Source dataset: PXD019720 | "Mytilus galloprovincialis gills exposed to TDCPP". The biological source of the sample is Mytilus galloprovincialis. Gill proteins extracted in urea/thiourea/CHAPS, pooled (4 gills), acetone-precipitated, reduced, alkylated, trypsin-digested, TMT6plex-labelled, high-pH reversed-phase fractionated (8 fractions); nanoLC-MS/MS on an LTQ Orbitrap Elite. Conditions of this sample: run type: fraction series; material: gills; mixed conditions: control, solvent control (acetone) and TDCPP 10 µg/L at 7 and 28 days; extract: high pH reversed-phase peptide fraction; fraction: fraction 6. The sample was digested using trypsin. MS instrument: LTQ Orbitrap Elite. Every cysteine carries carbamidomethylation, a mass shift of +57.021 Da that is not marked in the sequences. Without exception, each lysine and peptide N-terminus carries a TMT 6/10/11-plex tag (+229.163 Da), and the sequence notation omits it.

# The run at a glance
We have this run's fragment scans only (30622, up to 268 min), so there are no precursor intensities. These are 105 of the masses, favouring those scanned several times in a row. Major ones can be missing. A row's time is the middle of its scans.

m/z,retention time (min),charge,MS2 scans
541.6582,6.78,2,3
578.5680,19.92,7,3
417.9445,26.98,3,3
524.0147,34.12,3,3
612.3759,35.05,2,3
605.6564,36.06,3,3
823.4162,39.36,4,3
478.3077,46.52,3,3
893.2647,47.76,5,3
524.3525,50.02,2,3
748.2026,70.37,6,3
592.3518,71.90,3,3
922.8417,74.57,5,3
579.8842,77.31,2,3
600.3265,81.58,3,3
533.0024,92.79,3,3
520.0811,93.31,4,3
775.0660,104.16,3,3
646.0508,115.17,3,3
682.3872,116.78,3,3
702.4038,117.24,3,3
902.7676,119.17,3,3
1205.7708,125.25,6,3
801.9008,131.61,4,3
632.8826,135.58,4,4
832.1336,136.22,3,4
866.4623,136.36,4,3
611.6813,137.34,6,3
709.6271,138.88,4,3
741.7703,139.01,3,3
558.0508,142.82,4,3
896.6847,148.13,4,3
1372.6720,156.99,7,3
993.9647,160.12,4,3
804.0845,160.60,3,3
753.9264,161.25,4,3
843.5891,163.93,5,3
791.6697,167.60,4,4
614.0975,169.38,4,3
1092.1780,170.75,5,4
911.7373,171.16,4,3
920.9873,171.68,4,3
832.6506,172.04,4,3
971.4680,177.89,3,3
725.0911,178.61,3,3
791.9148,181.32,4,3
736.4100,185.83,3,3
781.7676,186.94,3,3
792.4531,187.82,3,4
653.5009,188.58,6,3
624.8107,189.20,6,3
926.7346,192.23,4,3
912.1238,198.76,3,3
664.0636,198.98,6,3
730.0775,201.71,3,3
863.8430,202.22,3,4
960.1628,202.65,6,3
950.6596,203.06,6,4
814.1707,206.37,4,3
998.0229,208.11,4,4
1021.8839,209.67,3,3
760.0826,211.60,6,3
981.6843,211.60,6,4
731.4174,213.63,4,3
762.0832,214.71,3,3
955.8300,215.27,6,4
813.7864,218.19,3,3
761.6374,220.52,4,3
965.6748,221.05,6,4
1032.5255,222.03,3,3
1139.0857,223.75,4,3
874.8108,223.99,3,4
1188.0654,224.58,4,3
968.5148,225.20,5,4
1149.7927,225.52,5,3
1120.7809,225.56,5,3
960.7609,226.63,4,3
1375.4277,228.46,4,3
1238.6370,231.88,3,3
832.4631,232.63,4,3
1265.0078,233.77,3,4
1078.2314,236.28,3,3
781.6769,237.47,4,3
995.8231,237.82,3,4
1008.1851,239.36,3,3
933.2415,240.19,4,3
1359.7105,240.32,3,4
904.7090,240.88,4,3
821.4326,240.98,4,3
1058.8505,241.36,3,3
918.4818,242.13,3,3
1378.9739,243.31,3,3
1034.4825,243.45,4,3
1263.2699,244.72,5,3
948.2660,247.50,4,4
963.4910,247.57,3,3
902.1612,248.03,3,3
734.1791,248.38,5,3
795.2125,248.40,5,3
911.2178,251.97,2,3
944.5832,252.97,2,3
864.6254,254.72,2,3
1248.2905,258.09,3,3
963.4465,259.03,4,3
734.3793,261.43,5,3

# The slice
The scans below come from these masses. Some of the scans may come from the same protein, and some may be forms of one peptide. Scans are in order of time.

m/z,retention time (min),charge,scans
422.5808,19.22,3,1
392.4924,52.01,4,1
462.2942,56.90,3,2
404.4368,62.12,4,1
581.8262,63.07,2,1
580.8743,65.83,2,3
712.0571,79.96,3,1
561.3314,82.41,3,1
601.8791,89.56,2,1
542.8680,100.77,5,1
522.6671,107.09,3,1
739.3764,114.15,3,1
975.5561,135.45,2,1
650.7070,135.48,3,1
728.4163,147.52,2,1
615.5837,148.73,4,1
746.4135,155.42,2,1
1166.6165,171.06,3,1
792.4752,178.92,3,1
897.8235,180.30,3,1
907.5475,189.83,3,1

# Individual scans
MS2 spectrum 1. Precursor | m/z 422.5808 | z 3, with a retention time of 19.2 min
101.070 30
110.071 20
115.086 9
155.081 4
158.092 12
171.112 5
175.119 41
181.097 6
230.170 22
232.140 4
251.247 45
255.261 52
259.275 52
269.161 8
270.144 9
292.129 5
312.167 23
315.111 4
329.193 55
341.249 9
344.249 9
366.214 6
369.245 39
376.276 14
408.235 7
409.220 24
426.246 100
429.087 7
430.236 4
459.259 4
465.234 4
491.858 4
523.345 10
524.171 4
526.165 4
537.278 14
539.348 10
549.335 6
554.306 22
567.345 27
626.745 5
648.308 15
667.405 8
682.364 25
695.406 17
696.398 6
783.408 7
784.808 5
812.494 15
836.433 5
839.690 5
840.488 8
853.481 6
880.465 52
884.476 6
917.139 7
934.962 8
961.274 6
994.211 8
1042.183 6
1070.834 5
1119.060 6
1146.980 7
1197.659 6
Assignments: y1 at 175.119 | y2 at 232.140 | y3 at 329.193 | y4 at 426.246 | y5 at 554.306 | y6 at 682.364 | y7 at 783.408 | y8 at 880.465 | b5 at 840.488 | y1-NH3 at 158.092 | y3-NH3 at 312.167 | y4-H2O at 408.235 | y4-NH3 at 409.220 | y5-NH3 at 537.278 | b3-NH3 at 567.345 | b4-NH3 at 695.406 | a5 at 812.494 | int. PG at 155.081 | Imm-Q at 101.070 | whole tag at 230.170
Assignment: RPTQQPPGR
Reliability: 0.99
From: a variant or close relative of SAM domain-containing protein (MGAL_10B024937, A0A8B6DPV0)

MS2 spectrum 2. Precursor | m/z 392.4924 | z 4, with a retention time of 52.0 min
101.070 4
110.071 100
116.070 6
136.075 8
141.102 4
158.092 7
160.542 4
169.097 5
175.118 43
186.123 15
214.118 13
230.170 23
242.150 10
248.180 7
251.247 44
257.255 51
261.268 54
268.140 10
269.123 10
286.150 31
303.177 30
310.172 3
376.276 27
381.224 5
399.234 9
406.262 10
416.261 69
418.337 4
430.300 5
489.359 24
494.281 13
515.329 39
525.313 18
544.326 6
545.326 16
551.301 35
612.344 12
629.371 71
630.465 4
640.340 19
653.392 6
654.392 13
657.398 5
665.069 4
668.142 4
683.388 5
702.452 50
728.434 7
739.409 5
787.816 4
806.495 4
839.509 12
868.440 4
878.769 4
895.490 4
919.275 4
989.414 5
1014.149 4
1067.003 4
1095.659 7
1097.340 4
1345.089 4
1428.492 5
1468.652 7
Assignments: y1 at 175.118 | y2 at 303.177 | y3 at 416.261 | y4 at 515.329 | y5 at 629.371 | y6 at 728.434 | b2 at 702.452 | b3 at 839.509 | y1-NH3 at 158.092 | y2-NH3 at 286.150 | y3-NH3 at 399.234 | y5-NH3 at 612.344 | int. VN-CO at 186.123 | int. VN at 214.118 | int. LQ at 242.150 | Imm-Q at 101.070 | Imm-H at 110.071 | whole tag at 230.170
Assignment: KDHVNVLQR
Reliability: 0.99
From: Eukaryotic translation initiation factor 3 subunit A (MGAL_10B047468, A0A8B6EYI6)

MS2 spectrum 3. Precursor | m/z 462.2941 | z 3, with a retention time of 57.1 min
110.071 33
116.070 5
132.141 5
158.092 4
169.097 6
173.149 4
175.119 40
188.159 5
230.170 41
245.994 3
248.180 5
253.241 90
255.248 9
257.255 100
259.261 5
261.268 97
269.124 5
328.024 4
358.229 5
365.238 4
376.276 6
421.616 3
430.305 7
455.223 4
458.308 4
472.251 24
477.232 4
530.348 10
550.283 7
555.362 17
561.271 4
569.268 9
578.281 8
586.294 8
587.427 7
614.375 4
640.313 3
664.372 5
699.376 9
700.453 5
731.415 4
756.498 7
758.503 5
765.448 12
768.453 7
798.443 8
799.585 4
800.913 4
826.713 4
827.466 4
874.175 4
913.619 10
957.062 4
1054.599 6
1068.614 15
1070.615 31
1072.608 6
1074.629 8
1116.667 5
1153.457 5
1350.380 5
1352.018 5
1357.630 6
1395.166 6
Assignments: y1 at 175.119 | y4 at 472.251 | y5 at 586.294 | y6 at 699.376 | y7 at 798.443 | b1 at 587.427 | b3 at 799.585 | b4 at 913.619 | y1-NH3 at 158.092 | y4-NH3 at 455.223 | y5-NH3 at 569.268 | whole tag at 230.170
Assignment: KVLNPAER
Reliability: 0.99
From: Catalase (MGAL_10B010952, A0A8B6BJ32)

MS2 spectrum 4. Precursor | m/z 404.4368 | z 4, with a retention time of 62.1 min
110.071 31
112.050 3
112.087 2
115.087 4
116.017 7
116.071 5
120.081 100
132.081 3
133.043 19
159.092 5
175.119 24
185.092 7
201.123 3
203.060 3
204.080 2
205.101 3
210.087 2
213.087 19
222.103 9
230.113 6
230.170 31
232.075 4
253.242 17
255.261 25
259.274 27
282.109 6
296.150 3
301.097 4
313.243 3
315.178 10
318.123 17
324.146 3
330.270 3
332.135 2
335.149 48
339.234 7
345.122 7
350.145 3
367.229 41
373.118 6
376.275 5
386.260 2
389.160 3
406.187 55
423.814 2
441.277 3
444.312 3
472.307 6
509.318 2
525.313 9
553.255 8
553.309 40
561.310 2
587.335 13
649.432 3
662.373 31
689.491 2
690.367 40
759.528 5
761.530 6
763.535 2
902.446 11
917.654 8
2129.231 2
Assignments: y1 at 175.119 | y2 at 335.149 | y3 at 406.187 | y4 at 553.255 | b1 at 367.229 | b2 at 553.309 | b3 at 690.367 | b5 at 902.446 | y2-NH3 at 318.123 | y3-NH3 at 389.160 | a1 at 339.234 | a2 at 525.313 | a3 at 662.373 | int. PD-CO at 185.092 | int. AC-CO at 204.080 | int. PD at 213.087 | int. AC at 232.075 | int. WH-CO at 296.150 | int. WH at 324.146 | int. HPD at 350.145 | int. PDC at 373.118 | Imm-H at 110.071 | Imm-R-NH3 at 112.087 | Imm-F at 120.081 | Imm-C(cam) at 133.043 | Imm-W at 159.092 | whole tag at 230.170
Assignment: HWHPDCFACR
Reliability: 0.99
From: LIM zinc-binding domain-containing protein (MGAL_10B092248A, A0A8B6FBW2)

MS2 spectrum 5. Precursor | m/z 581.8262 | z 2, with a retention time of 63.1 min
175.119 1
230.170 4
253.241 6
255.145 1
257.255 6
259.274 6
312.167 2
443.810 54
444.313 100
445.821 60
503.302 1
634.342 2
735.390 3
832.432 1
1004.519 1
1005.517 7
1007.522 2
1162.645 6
Assignments: y1 at 175.119 | y8 at 832.432 | b3 at 503.302 | b4 at 634.342 | b5 at 735.390 | y2-NH3 at 255.145 | y3-NH3 at 312.167 | p at 1162.645 | whole tag at 230.170
Assignment: TATMTVGPR
Reliability: 0.90
From: Catalase (MGAL_10B010952, A0A8B6BJ32)

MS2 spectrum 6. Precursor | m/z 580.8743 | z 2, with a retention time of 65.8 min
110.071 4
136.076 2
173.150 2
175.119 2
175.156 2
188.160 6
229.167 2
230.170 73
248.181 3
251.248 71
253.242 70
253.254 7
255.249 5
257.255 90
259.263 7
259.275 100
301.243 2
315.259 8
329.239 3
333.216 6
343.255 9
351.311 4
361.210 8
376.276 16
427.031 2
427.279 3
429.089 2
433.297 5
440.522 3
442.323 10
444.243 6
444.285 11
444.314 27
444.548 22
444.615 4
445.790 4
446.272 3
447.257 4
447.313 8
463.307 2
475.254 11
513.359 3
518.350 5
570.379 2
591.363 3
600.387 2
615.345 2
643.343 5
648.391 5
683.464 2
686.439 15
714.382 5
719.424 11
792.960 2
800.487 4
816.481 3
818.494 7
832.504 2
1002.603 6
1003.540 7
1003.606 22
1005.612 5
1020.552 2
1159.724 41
Assignments: y1 at 376.276 | y2 at 447.313 | y4 at 648.391 | y5 at 719.424 | y6 at 818.494 | b1 at 343.255 | b2 at 442.323 | b3 at 513.359 | b4 at 600.387 | y6-H2O at 800.487 | a1 at 315.259 | whole tag at 230.170
Assignment: IVASNAK
Reliability: 0.90
From: Ribose-5-phosphate isomerase (MGAL_10B033314, A0A8B6FAZ7)

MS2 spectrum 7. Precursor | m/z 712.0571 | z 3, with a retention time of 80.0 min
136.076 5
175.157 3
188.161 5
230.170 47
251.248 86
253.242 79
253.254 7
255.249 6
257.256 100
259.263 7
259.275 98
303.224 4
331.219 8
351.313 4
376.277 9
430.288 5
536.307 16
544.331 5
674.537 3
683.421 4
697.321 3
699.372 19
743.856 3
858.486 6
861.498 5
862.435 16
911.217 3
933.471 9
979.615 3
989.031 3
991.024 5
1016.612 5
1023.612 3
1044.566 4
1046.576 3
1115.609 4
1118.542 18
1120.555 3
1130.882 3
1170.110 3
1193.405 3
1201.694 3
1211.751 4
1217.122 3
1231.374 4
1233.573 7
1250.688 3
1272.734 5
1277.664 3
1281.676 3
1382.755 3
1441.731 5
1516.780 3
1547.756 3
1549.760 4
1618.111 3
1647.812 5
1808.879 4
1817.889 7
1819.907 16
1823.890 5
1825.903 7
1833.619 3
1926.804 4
Assignments: y1 at 376.277 | y2 at 536.307 | y3 at 699.372 | y4 at 862.435 | y5 at 933.471 | y7 at 1118.542 | y8 at 1233.573 | b1 at 331.219 | b2 at 430.288 | b3 at 544.331 | b5 at 1016.612 | b7 at 1201.694 | b8 at 1272.734 | a1 at 303.224 | Imm-Y at 136.076 | whole tag at 230.170
Assignment: TVNKDGQAYYCK
Reliability: 0.99
From: Catalase (MGAL_10B010952, A0A8B6BJ32)

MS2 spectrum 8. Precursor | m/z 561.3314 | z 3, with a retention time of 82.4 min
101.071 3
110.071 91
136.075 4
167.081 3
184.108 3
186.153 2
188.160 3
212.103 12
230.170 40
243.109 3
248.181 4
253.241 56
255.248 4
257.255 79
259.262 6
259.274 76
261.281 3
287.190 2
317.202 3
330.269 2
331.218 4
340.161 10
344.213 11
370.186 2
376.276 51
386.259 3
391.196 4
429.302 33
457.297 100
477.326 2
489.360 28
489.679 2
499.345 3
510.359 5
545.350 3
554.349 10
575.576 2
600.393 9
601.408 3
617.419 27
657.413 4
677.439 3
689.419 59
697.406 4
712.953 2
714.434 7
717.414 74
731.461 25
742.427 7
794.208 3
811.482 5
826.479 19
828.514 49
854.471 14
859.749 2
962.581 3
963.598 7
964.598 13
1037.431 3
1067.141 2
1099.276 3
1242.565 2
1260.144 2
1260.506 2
Assignments: y1 at 376.276 | y2 at 489.360 | y3 at 617.419 | y4 at 731.461 | y5 at 828.514 | b1 at 287.190 | b2 at 344.213 | b3 at 457.297 | b4 at 554.349 | b5 at 717.414 | b6 at 854.471 | y3-NH3 at 600.393 | y4-NH3 at 714.434 | y5-NH3 at 811.482 | a3 at 429.302 | a5 at 689.419 | a6 at 826.479 | int. PN-CO at 184.108 | int. PN at 212.103 | int. NQ at 243.109 | int. PNQ at 340.161 | Imm-Q at 101.071 | Imm-H at 110.071 | Imm-Y at 136.075 | whole tag at 230.170
Assignment: GGIPYHPNQIK
Reliability: 0.99
From: a variant or close relative of Malate dehydrogenase (MGAL_10B027421, A0A8B6GUL8)

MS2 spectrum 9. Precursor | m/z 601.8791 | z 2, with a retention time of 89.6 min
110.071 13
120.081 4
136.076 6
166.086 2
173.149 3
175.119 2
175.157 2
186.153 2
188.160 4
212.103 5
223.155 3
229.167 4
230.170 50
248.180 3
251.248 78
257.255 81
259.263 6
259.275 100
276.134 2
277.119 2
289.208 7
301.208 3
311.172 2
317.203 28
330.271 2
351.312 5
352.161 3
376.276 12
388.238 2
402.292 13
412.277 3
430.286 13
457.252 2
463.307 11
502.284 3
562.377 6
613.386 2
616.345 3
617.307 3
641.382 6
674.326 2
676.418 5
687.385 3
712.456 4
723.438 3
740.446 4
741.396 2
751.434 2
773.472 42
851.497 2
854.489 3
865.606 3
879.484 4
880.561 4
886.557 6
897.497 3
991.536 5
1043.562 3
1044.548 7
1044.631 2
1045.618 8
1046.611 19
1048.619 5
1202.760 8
Assignments: y1 at 376.276 | y2 at 463.307 | y3 at 562.377 | y4 at 676.418 | y5 at 773.472 | y6 at 886.557 | b1 at 317.203 | b2 at 430.286 | b4 at 641.382 | b5 at 740.446 | b2-H2O at 412.277 | a1 at 289.208 | a2 at 402.292 | a4 at 613.386 | a5 at 712.456 | int. PNV at 311.172 | whole tag at 230.170
Assignment: SLPNVSK
Reliability: 0.50
Next best: SIPNVSK, probability 0.50
From: C2H2-type domain-containing protein (MGAL_10B042512, A0A8B6DGM2)

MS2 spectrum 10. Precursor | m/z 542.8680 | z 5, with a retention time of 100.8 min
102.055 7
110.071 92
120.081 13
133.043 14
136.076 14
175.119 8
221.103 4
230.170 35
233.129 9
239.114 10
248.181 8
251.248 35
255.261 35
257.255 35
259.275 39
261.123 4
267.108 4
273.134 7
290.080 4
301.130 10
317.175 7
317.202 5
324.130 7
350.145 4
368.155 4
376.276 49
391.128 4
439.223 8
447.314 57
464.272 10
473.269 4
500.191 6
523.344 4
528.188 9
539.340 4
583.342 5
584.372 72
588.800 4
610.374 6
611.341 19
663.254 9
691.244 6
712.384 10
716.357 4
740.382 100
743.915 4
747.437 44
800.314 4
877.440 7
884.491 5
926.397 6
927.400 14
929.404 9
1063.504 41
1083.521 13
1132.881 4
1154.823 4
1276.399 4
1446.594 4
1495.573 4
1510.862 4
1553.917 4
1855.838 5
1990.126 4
Assignments: y1 at 376.276 | y2 at 447.314 | y3 at 584.372 | y4 at 747.437 | y5 at 884.491 | b1 at 317.202 | b2 at 464.272 | b3 at 611.341 | b4 at 740.382 | b5 at 877.440 | b5++ at 439.223 | b7 at 1063.504 | b8++ at 588.800 | a3 at 583.342 | a4 at 712.384 | int. TH-H2O at 221.103 | int. PY-CO at 233.129 | int. TH at 239.114 | int. PY at 261.123 | int. EH at 267.108 | int. HY-CO at 273.134 | int. CE at 290.080 | int. HY at 301.130 | int. HEG at 324.130 | int. ETH-H2O at 350.145 | int. ETH at 368.155 | int. CET at 391.128 | int. CETH at 528.188 | Imm-E at 102.055 | Imm-H at 110.071 | Imm-F at 120.081 | Imm-C(cam) at 133.043 | Imm-Y at 136.076 | whole tag at 230.170
Assignment: SFFEHEGLPYCETHYHAK
Reliability: 0.99
From: LIM zinc-binding domain-containing protein (MGAL_10B092248A, A0A8B6FBW2)

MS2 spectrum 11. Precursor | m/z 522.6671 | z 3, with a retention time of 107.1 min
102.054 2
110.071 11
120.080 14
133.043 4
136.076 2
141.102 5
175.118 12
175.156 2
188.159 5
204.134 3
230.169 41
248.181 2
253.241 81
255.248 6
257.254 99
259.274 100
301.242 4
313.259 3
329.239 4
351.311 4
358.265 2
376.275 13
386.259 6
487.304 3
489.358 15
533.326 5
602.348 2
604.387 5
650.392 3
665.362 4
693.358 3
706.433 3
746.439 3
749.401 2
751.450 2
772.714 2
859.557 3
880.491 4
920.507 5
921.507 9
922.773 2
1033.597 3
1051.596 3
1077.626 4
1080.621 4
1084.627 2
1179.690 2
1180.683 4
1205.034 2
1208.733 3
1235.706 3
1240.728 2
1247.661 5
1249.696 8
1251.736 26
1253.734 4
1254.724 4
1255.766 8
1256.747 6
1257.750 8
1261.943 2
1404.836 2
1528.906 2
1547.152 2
Assignments: y1 at 376.275 | y2 at 489.358 | y3 at 604.387 | y4 at 751.450 | y5 at 880.491 | b1 at 329.239 | b5 at 1077.626 | y1-H2O at 358.265 | a1 at 301.242 | Imm-E at 102.054 | Imm-F at 120.080 | whole tag at 230.169
Assignment: VKEFDLK
Reliability: 0.90
From: Eukaryotic translation initiation factor 3 subunit A (MGAL_10B047468, A0A8B6EYI6)

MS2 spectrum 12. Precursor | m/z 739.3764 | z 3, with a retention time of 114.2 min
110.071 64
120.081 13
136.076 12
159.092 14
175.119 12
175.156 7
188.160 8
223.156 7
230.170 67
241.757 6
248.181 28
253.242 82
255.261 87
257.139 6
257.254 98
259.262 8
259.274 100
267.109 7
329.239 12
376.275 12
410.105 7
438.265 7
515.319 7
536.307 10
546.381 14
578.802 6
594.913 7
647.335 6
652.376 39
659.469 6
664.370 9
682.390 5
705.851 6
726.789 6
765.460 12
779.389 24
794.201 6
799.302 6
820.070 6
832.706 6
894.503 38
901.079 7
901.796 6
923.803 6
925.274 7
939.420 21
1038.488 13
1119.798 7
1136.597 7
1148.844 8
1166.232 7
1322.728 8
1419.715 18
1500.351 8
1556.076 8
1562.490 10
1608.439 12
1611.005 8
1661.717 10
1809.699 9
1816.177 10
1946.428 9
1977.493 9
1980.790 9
Assignments: y1 at 376.275 | y2 at 536.307 | y3 at 664.370 | y4 at 779.389 | y5 at 939.420 | y6 at 1038.488 | b1 at 329.239 | b2 at 515.319 | b3 at 652.376 | b4 at 765.460 | b5 at 894.503 | y3-NH3 at 647.335 | b9-H2O at 1419.715 | Imm-H at 110.071 | Imm-F at 120.081 | Imm-W at 159.092 | whole tag at 230.170
Assignment: VWHIEHFVCDQCK
Reliability: 0.99
From: LIM zinc-binding domain-containing protein (MGAL_10B092248A, A0A8B6FBW2)

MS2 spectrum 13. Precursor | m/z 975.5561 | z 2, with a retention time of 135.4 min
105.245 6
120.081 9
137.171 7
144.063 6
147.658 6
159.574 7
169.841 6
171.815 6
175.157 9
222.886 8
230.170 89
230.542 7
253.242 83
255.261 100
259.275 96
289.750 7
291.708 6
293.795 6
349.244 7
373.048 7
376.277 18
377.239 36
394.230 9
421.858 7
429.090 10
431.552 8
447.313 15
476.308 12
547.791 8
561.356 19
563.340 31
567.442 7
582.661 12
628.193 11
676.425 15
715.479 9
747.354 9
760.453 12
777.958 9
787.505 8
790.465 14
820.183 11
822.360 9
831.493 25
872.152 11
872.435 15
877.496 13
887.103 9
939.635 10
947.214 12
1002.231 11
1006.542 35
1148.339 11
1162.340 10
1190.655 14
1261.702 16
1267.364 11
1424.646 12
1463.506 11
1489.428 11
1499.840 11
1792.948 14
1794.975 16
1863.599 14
Assignments: y1 at 376.277 | y2 at 447.313 | y3 at 561.356 | y5 at 760.453 | y6 at 831.493 | b1 at 377.239 | b2 at 476.308 | b3 at 563.340 | b4 at 676.425 | b5 at 790.465 | b6 at 877.496 | b7 at 1006.542 | b9 at 1190.655 | b10 at 1261.702 | a1 at 349.244 | Imm-F at 120.081 | whole tag at 230.170
Assignment: FVSLNSEIAAQNAK
Reliability: 0.99
From: PID domain-containing protein (MGAL_10B082430, A0A8B6CF89)

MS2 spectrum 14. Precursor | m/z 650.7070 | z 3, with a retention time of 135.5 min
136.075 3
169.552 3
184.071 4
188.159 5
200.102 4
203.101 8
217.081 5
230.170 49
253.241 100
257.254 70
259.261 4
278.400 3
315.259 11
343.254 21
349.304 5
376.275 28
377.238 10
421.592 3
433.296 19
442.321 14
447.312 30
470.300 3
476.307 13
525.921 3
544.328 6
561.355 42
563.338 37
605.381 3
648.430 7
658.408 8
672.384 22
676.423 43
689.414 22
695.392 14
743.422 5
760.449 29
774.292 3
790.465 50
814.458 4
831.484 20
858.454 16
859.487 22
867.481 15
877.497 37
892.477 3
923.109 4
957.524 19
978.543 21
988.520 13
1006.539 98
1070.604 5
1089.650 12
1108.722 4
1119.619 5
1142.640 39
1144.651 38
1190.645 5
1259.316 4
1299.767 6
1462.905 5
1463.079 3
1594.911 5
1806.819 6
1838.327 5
Same neutral mass as scan 13, in a different charge state and at about the same time. Shared peaks include that scan's b5, b6, b7, y1, y2, y3, y5 and y6.
Assignments: y1 at 376.275 | y2 at 447.312 | y3 at 561.355 | y4 at 689.414 | y5 at 760.449 | y6 at 831.484 | b1 at 377.238 | b2 at 476.307 | b3 at 563.338 | b4 at 676.423 | b5 at 790.465 | b6 at 877.497 | b7 at 1006.539 | b8 at 1119.619 | y3-NH3 at 544.328 | y4-NH3 at 672.384 | y5-NH3 at 743.422 | y6-NH3 at 814.458 | y9-H2O at 1142.640 | b4-H2O at 658.408 | b6-H2O at 859.487 | b7-H2O at 988.520 | a4 at 648.430 | a7 at 978.543 | int. AQ at 200.102 | int. SE at 217.081 | whole tag at 230.170
Assignment: FVSLNSEIAAQNAK
Reliability: 0.99
From: PID domain-containing protein (MGAL_10B082430, A0A8B6CF89)

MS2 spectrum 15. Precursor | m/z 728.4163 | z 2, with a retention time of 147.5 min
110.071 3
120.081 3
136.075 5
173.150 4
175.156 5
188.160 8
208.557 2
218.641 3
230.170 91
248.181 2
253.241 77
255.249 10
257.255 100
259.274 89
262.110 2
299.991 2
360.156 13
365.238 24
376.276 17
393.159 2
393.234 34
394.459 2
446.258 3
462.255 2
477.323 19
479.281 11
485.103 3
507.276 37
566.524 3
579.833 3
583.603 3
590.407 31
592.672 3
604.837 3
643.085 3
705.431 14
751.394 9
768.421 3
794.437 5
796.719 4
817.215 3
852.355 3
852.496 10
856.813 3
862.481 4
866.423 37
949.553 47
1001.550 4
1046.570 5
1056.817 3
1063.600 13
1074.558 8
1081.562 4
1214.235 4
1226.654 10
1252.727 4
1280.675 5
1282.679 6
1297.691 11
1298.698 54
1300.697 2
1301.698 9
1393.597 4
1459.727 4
Assignments: y1 at 376.276 | y2 at 477.323 | y3 at 590.407 | y4 at 705.431 | y5 at 852.496 | y6 at 949.553 | y7 at 1063.600 | b1 at 393.234 | b2 at 507.276 | b4 at 751.394 | b5 at 866.423 | y7-NH3 at 1046.570 | a1 at 365.238 | a2 at 479.281 | int. PFD at 360.156 | Imm-F at 120.081 | Imm-Y at 136.075 | whole tag at 230.170
Assignment: YNPFDLTK
Reliability: 0.99
From: Catalase (MGAL_10B010952, A0A8B6BJ32)

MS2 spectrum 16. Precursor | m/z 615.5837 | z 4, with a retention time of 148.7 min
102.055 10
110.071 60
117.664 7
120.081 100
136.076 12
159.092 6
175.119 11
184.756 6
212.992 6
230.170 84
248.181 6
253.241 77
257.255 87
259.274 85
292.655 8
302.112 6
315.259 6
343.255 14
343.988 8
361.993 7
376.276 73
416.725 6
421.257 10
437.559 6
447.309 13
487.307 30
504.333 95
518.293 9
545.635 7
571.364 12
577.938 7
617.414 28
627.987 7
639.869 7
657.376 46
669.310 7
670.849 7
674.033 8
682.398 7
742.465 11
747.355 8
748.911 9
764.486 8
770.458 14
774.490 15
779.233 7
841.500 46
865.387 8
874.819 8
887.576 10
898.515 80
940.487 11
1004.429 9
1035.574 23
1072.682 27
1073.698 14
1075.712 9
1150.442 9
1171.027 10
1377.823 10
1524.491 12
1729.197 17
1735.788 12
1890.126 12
Assignments: y1 at 376.276 | y2 at 504.333 | y3 at 617.414 | y4 at 764.486 | b1 at 343.255 | b4 at 657.376 | b5 at 770.458 | b6 at 841.500 | b7 at 898.515 | b8 at 1035.574 | b8++ at 518.293 | y2-NH3 at 487.307 | a1 at 315.259 | a5 at 742.465 | Imm-E at 102.055 | Imm-H at 110.071 | Imm-F at 120.081 | whole tag at 230.170
Assignment: LAENIAGHVCNASEFLQK
Reliability: 0.99
From: Catalase (MGAL_10B010952, A0A8B6BJ32)

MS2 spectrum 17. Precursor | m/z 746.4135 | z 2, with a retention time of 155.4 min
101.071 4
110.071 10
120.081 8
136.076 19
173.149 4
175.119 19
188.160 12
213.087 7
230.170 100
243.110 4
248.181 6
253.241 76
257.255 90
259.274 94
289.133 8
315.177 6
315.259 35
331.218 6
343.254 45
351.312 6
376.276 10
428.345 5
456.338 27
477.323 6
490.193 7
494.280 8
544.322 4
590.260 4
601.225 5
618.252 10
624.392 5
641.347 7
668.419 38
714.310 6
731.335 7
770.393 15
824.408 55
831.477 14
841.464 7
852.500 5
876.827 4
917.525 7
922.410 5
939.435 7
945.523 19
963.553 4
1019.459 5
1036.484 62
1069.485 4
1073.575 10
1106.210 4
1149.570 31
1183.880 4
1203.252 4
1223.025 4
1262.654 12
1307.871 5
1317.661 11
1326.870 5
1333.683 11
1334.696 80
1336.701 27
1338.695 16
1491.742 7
Assignments: y1 at 175.119 | y6 at 824.408 | y7 at 939.435 | y8 at 1036.484 | y9 at 1149.570 | b1 at 343.254 | b2 at 456.338 | b4 at 668.419 | b5 at 831.477 | b6 at 945.523 | b7 at 1073.575 | y2-NH3 at 289.133 | y7-NH3 at 922.410 | y8-NH3 at 1019.459 | a1 at 315.259 | a2 at 428.345 | a6 at 917.525 | int. PDYN at 490.193 | int. PDYNQ at 618.252 | int. PDYNQL at 731.335 | Imm-Q at 101.071 | Imm-Y at 136.076 | whole tag at 230.170
Assignment: ILPDYNQLMR
Reliability: 0.99
From: SAM domain-containing protein (MGAL_10B024937, A0A8B6DPV0)

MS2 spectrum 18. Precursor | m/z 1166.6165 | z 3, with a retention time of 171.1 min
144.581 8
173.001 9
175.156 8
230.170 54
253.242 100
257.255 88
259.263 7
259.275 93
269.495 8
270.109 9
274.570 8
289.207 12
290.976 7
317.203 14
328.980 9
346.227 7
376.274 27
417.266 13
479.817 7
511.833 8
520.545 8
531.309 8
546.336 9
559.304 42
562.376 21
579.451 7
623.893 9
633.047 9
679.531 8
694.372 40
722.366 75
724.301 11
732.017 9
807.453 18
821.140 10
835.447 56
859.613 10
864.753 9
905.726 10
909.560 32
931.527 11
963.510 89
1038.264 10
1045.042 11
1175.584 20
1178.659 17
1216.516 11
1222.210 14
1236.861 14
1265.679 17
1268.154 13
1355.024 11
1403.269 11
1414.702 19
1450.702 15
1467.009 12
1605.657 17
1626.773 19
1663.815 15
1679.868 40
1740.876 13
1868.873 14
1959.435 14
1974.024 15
Assignments: y1 at 376.274 | y3 at 562.376 | y6 at 909.560 | y9 at 1178.659 | y10 at 1265.679 | y14 at 1679.868 | y22++ at 1268.154 | b1 at 317.203 | b4 at 559.304 | b5 at 722.366 | b6 at 835.447 | b7 at 963.510 | b9 at 1175.584 | b12 at 1450.702 | a1 at 289.207 | a2 at 346.227 | a3 at 417.266 | a4 at 531.309 | a5 at 694.372 | a6 at 807.453 | int. PDG at 270.109 | whole tag at 230.170
Assignment: SGANYIQPDGAFLVRPSETSPGDFSISVK
Reliability: 0.90
From: Growth factor receptor-binding protein 2 (MGAL_10B069296, A0A8B6FJI3)

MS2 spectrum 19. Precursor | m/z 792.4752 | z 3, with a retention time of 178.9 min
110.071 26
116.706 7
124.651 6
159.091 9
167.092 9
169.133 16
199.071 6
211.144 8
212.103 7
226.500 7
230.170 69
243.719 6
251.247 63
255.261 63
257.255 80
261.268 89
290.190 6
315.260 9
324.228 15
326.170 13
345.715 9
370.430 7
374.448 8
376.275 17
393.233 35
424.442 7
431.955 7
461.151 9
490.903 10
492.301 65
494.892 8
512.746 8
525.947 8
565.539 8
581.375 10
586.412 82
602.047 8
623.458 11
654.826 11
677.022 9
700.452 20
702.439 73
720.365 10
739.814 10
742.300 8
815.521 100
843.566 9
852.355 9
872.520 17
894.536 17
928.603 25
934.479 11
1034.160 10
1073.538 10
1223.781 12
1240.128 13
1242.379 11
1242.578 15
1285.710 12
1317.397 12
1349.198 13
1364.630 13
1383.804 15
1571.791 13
Assignments: y1 at 376.275 | y3 at 586.412 | y4 at 700.452 | y6 at 894.536 | b1 at 393.233 | b2 at 492.301 | b4 at 702.439 | b5 at 815.521 | b6 at 928.603 | int. PIL at 324.228 | int. PVE at 326.170 | Imm-H at 110.071 | whole tag at 230.170
Assignment: YVPILIPVEEVGHNPLK
Reliability: 0.99
From: Large subunit ribosomal protein L2 (MGAL_10B004757, A0A8B6DX81)

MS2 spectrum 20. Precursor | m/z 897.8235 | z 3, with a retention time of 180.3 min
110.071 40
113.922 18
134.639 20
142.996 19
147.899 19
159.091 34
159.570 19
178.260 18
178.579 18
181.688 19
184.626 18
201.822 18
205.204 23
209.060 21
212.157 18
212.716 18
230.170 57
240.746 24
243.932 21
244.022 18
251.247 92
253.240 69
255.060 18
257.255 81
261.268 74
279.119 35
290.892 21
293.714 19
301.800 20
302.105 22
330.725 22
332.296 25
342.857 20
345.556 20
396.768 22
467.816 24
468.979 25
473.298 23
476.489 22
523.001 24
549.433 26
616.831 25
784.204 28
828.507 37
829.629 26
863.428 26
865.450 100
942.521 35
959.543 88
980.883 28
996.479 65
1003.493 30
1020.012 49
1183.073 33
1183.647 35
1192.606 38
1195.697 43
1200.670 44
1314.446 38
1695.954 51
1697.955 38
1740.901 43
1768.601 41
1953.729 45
Assignments: y6 at 959.543 | y8 at 1200.670 | y12 at 1695.954 | b5 at 865.450 | b6 at 996.479 | b8 at 1192.606 | y6-NH3 at 942.521 | y8-NH3 at 1183.647 | Imm-W at 159.091 | whole tag at 230.170
Assignment: ELYTEMPVLWLQPESNRK
Reliability: 0.35
From: Uncharacterized protein (MGAL_10B083861, A0A8B6GFG3), if the peptide is right

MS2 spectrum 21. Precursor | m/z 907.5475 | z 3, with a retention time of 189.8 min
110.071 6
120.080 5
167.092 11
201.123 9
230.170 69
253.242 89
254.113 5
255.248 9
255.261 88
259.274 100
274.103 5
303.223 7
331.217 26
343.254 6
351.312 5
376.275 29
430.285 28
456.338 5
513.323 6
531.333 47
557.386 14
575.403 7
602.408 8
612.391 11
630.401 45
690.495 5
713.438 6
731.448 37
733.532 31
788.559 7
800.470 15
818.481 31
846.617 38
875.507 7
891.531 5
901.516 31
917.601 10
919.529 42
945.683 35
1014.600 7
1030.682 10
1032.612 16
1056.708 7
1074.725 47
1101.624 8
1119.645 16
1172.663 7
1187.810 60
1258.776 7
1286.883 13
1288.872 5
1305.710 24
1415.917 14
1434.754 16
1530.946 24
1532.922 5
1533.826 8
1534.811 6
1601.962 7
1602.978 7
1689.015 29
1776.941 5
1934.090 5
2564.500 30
Assignments: y1 at 376.275 | y2 at 733.532 | y3 at 846.617 | y4 at 945.683 | y5 at 1074.725 | y6 at 1187.810 | y7 at 1286.883 | y8 at 1415.917 | y9 at 1530.946 | y11 at 1689.015 | b1 at 331.217 | b2 at 430.285 | b3 at 531.333 | b4 at 630.401 | b5 at 731.448 | b6 at 818.481 | b7 at 919.529 | b8 at 1032.612 | b9 at 1119.645 | b11 at 1305.710 | b12 at 1434.754 | b13 at 1533.826 | y5-H2O at 1056.708 | b3-H2O at 513.323 | b4-H2O at 612.391 | b5-H2O at 713.438 | b6-H2O at 800.470 | b7-H2O at 901.516 | b8-H2O at 1014.600 | b9-H2O at 1101.624 | b10-H2O at 1172.663 | a1 at 303.223 | a4 at 602.408 | a7 at 891.531 | int. VT at 201.123 | int. SAD at 274.103 | whole tag at 230.170
Assignment: TVTVTSTLSADEVLEVLKK
Reliability: 0.99
From: Copper transport protein ATOX1 (MGAL_10B009303, A0A8B6D2Y5)

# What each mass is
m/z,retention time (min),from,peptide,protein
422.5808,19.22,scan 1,RPTQQPPGR,a variant or close relative of SAM domain-containing protein (A0A8B6DPV0)
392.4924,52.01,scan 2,KDHVNVLQR,Eukaryotic translation initiation factor 3 subunit A (A0A8B6EYI6)
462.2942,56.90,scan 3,KVLNPAER,Catalase (A0A8B6BJ32)
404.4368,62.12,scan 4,HWHPDCFACR,LIM zinc-binding domain-containing protein (A0A8B6FBW2)
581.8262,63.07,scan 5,TATMTVGPR,Catalase (A0A8B6BJ32)
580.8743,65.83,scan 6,IVASNAK,Ribose-5-phosphate isomerase (A0A8B6FAZ7)
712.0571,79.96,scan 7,TVNKDGQAYYCK,Catalase (A0A8B6BJ32)
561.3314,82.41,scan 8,GGIPYHPNQIK,a variant or close relative of Malate dehydrogenase (A0A8B6GUL8)
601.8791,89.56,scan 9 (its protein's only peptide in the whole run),SLPNVSK (I or L uncertain),C2H2-type domain-containing protein (A0A8B6DGM2) (rests on one peptide)
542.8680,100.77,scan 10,SFFEHEGLPYCETHYHAK,LIM zinc-binding domain-containing protein (A0A8B6FBW2)
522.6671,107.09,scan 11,VKEFDLK,Eukaryotic translation initiation factor 3 subunit A (A0A8B6EYI6)
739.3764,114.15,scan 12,VWHIEHFVCDQCK,LIM zinc-binding domain-containing protein (A0A8B6FBW2)
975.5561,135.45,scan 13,FVSLNSEIAAQNAK,PID domain-containing protein (A0A8B6CF89)
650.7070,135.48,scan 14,FVSLNSEIAAQNAK,PID domain-containing protein (A0A8B6CF89)
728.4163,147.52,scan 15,YNPFDLTK,Catalase (A0A8B6BJ32)
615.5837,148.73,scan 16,LAENIAGHVCNASEFLQK,Catalase (A0A8B6BJ32)
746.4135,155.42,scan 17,ILPDYNQLMR,SAM domain-containing protein (A0A8B6DPV0)
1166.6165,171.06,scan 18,SGANYIQPDGAFLVRPSETSPGDFSISVK,Growth factor receptor-binding protein 2 (A0A8B6FJI3)
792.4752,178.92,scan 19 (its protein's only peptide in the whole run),YVPILIPVEEVGHNPLK,Large subunit ribosomal protein L2 (A0A8B6DX81) (rests on one peptide)
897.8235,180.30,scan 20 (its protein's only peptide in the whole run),ELYTEMPVLWLQPESNRK (only a guess),"Uncharacterized protein (A0A8B6GFG3), if the peptide is right (rests on one peptide)"
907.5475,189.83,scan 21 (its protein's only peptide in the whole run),TVTVTSTLSADEVLEVLKK,Copper transport protein ATOX1 (A0A8B6D2Y5) (rests on one peptide)

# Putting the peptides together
- Scans 1 and 17: 2 peptides of SAM domain-containing protein (MGAL_10B024937, A0A8B6DPV0) or of its close relatives.
- Scans 2 and 11: 2 peptides of Eukaryotic translation initiation factor 3 subunit A (MGAL_10B047468, A0A8B6EYI6). These scans cover residues 559-567 and 772-778 of its 921 residues.
- Scans 3, 5, 7, 15 and 16: 5 peptides of Catalase (MGAL_10B010952, A0A8B6BJ32). These scans cover residues 35-43, 218-229, 290-297, 445-452 and 455-472 of its 511 residues.
- Scans 4, 10 and 12: 3 peptides of LIM zinc-binding domain-containing protein (MGAL_10B092248A, A0A8B6FBW2). These scans cover residues 339-351, 457-466 and 476-493 of its 554 residues.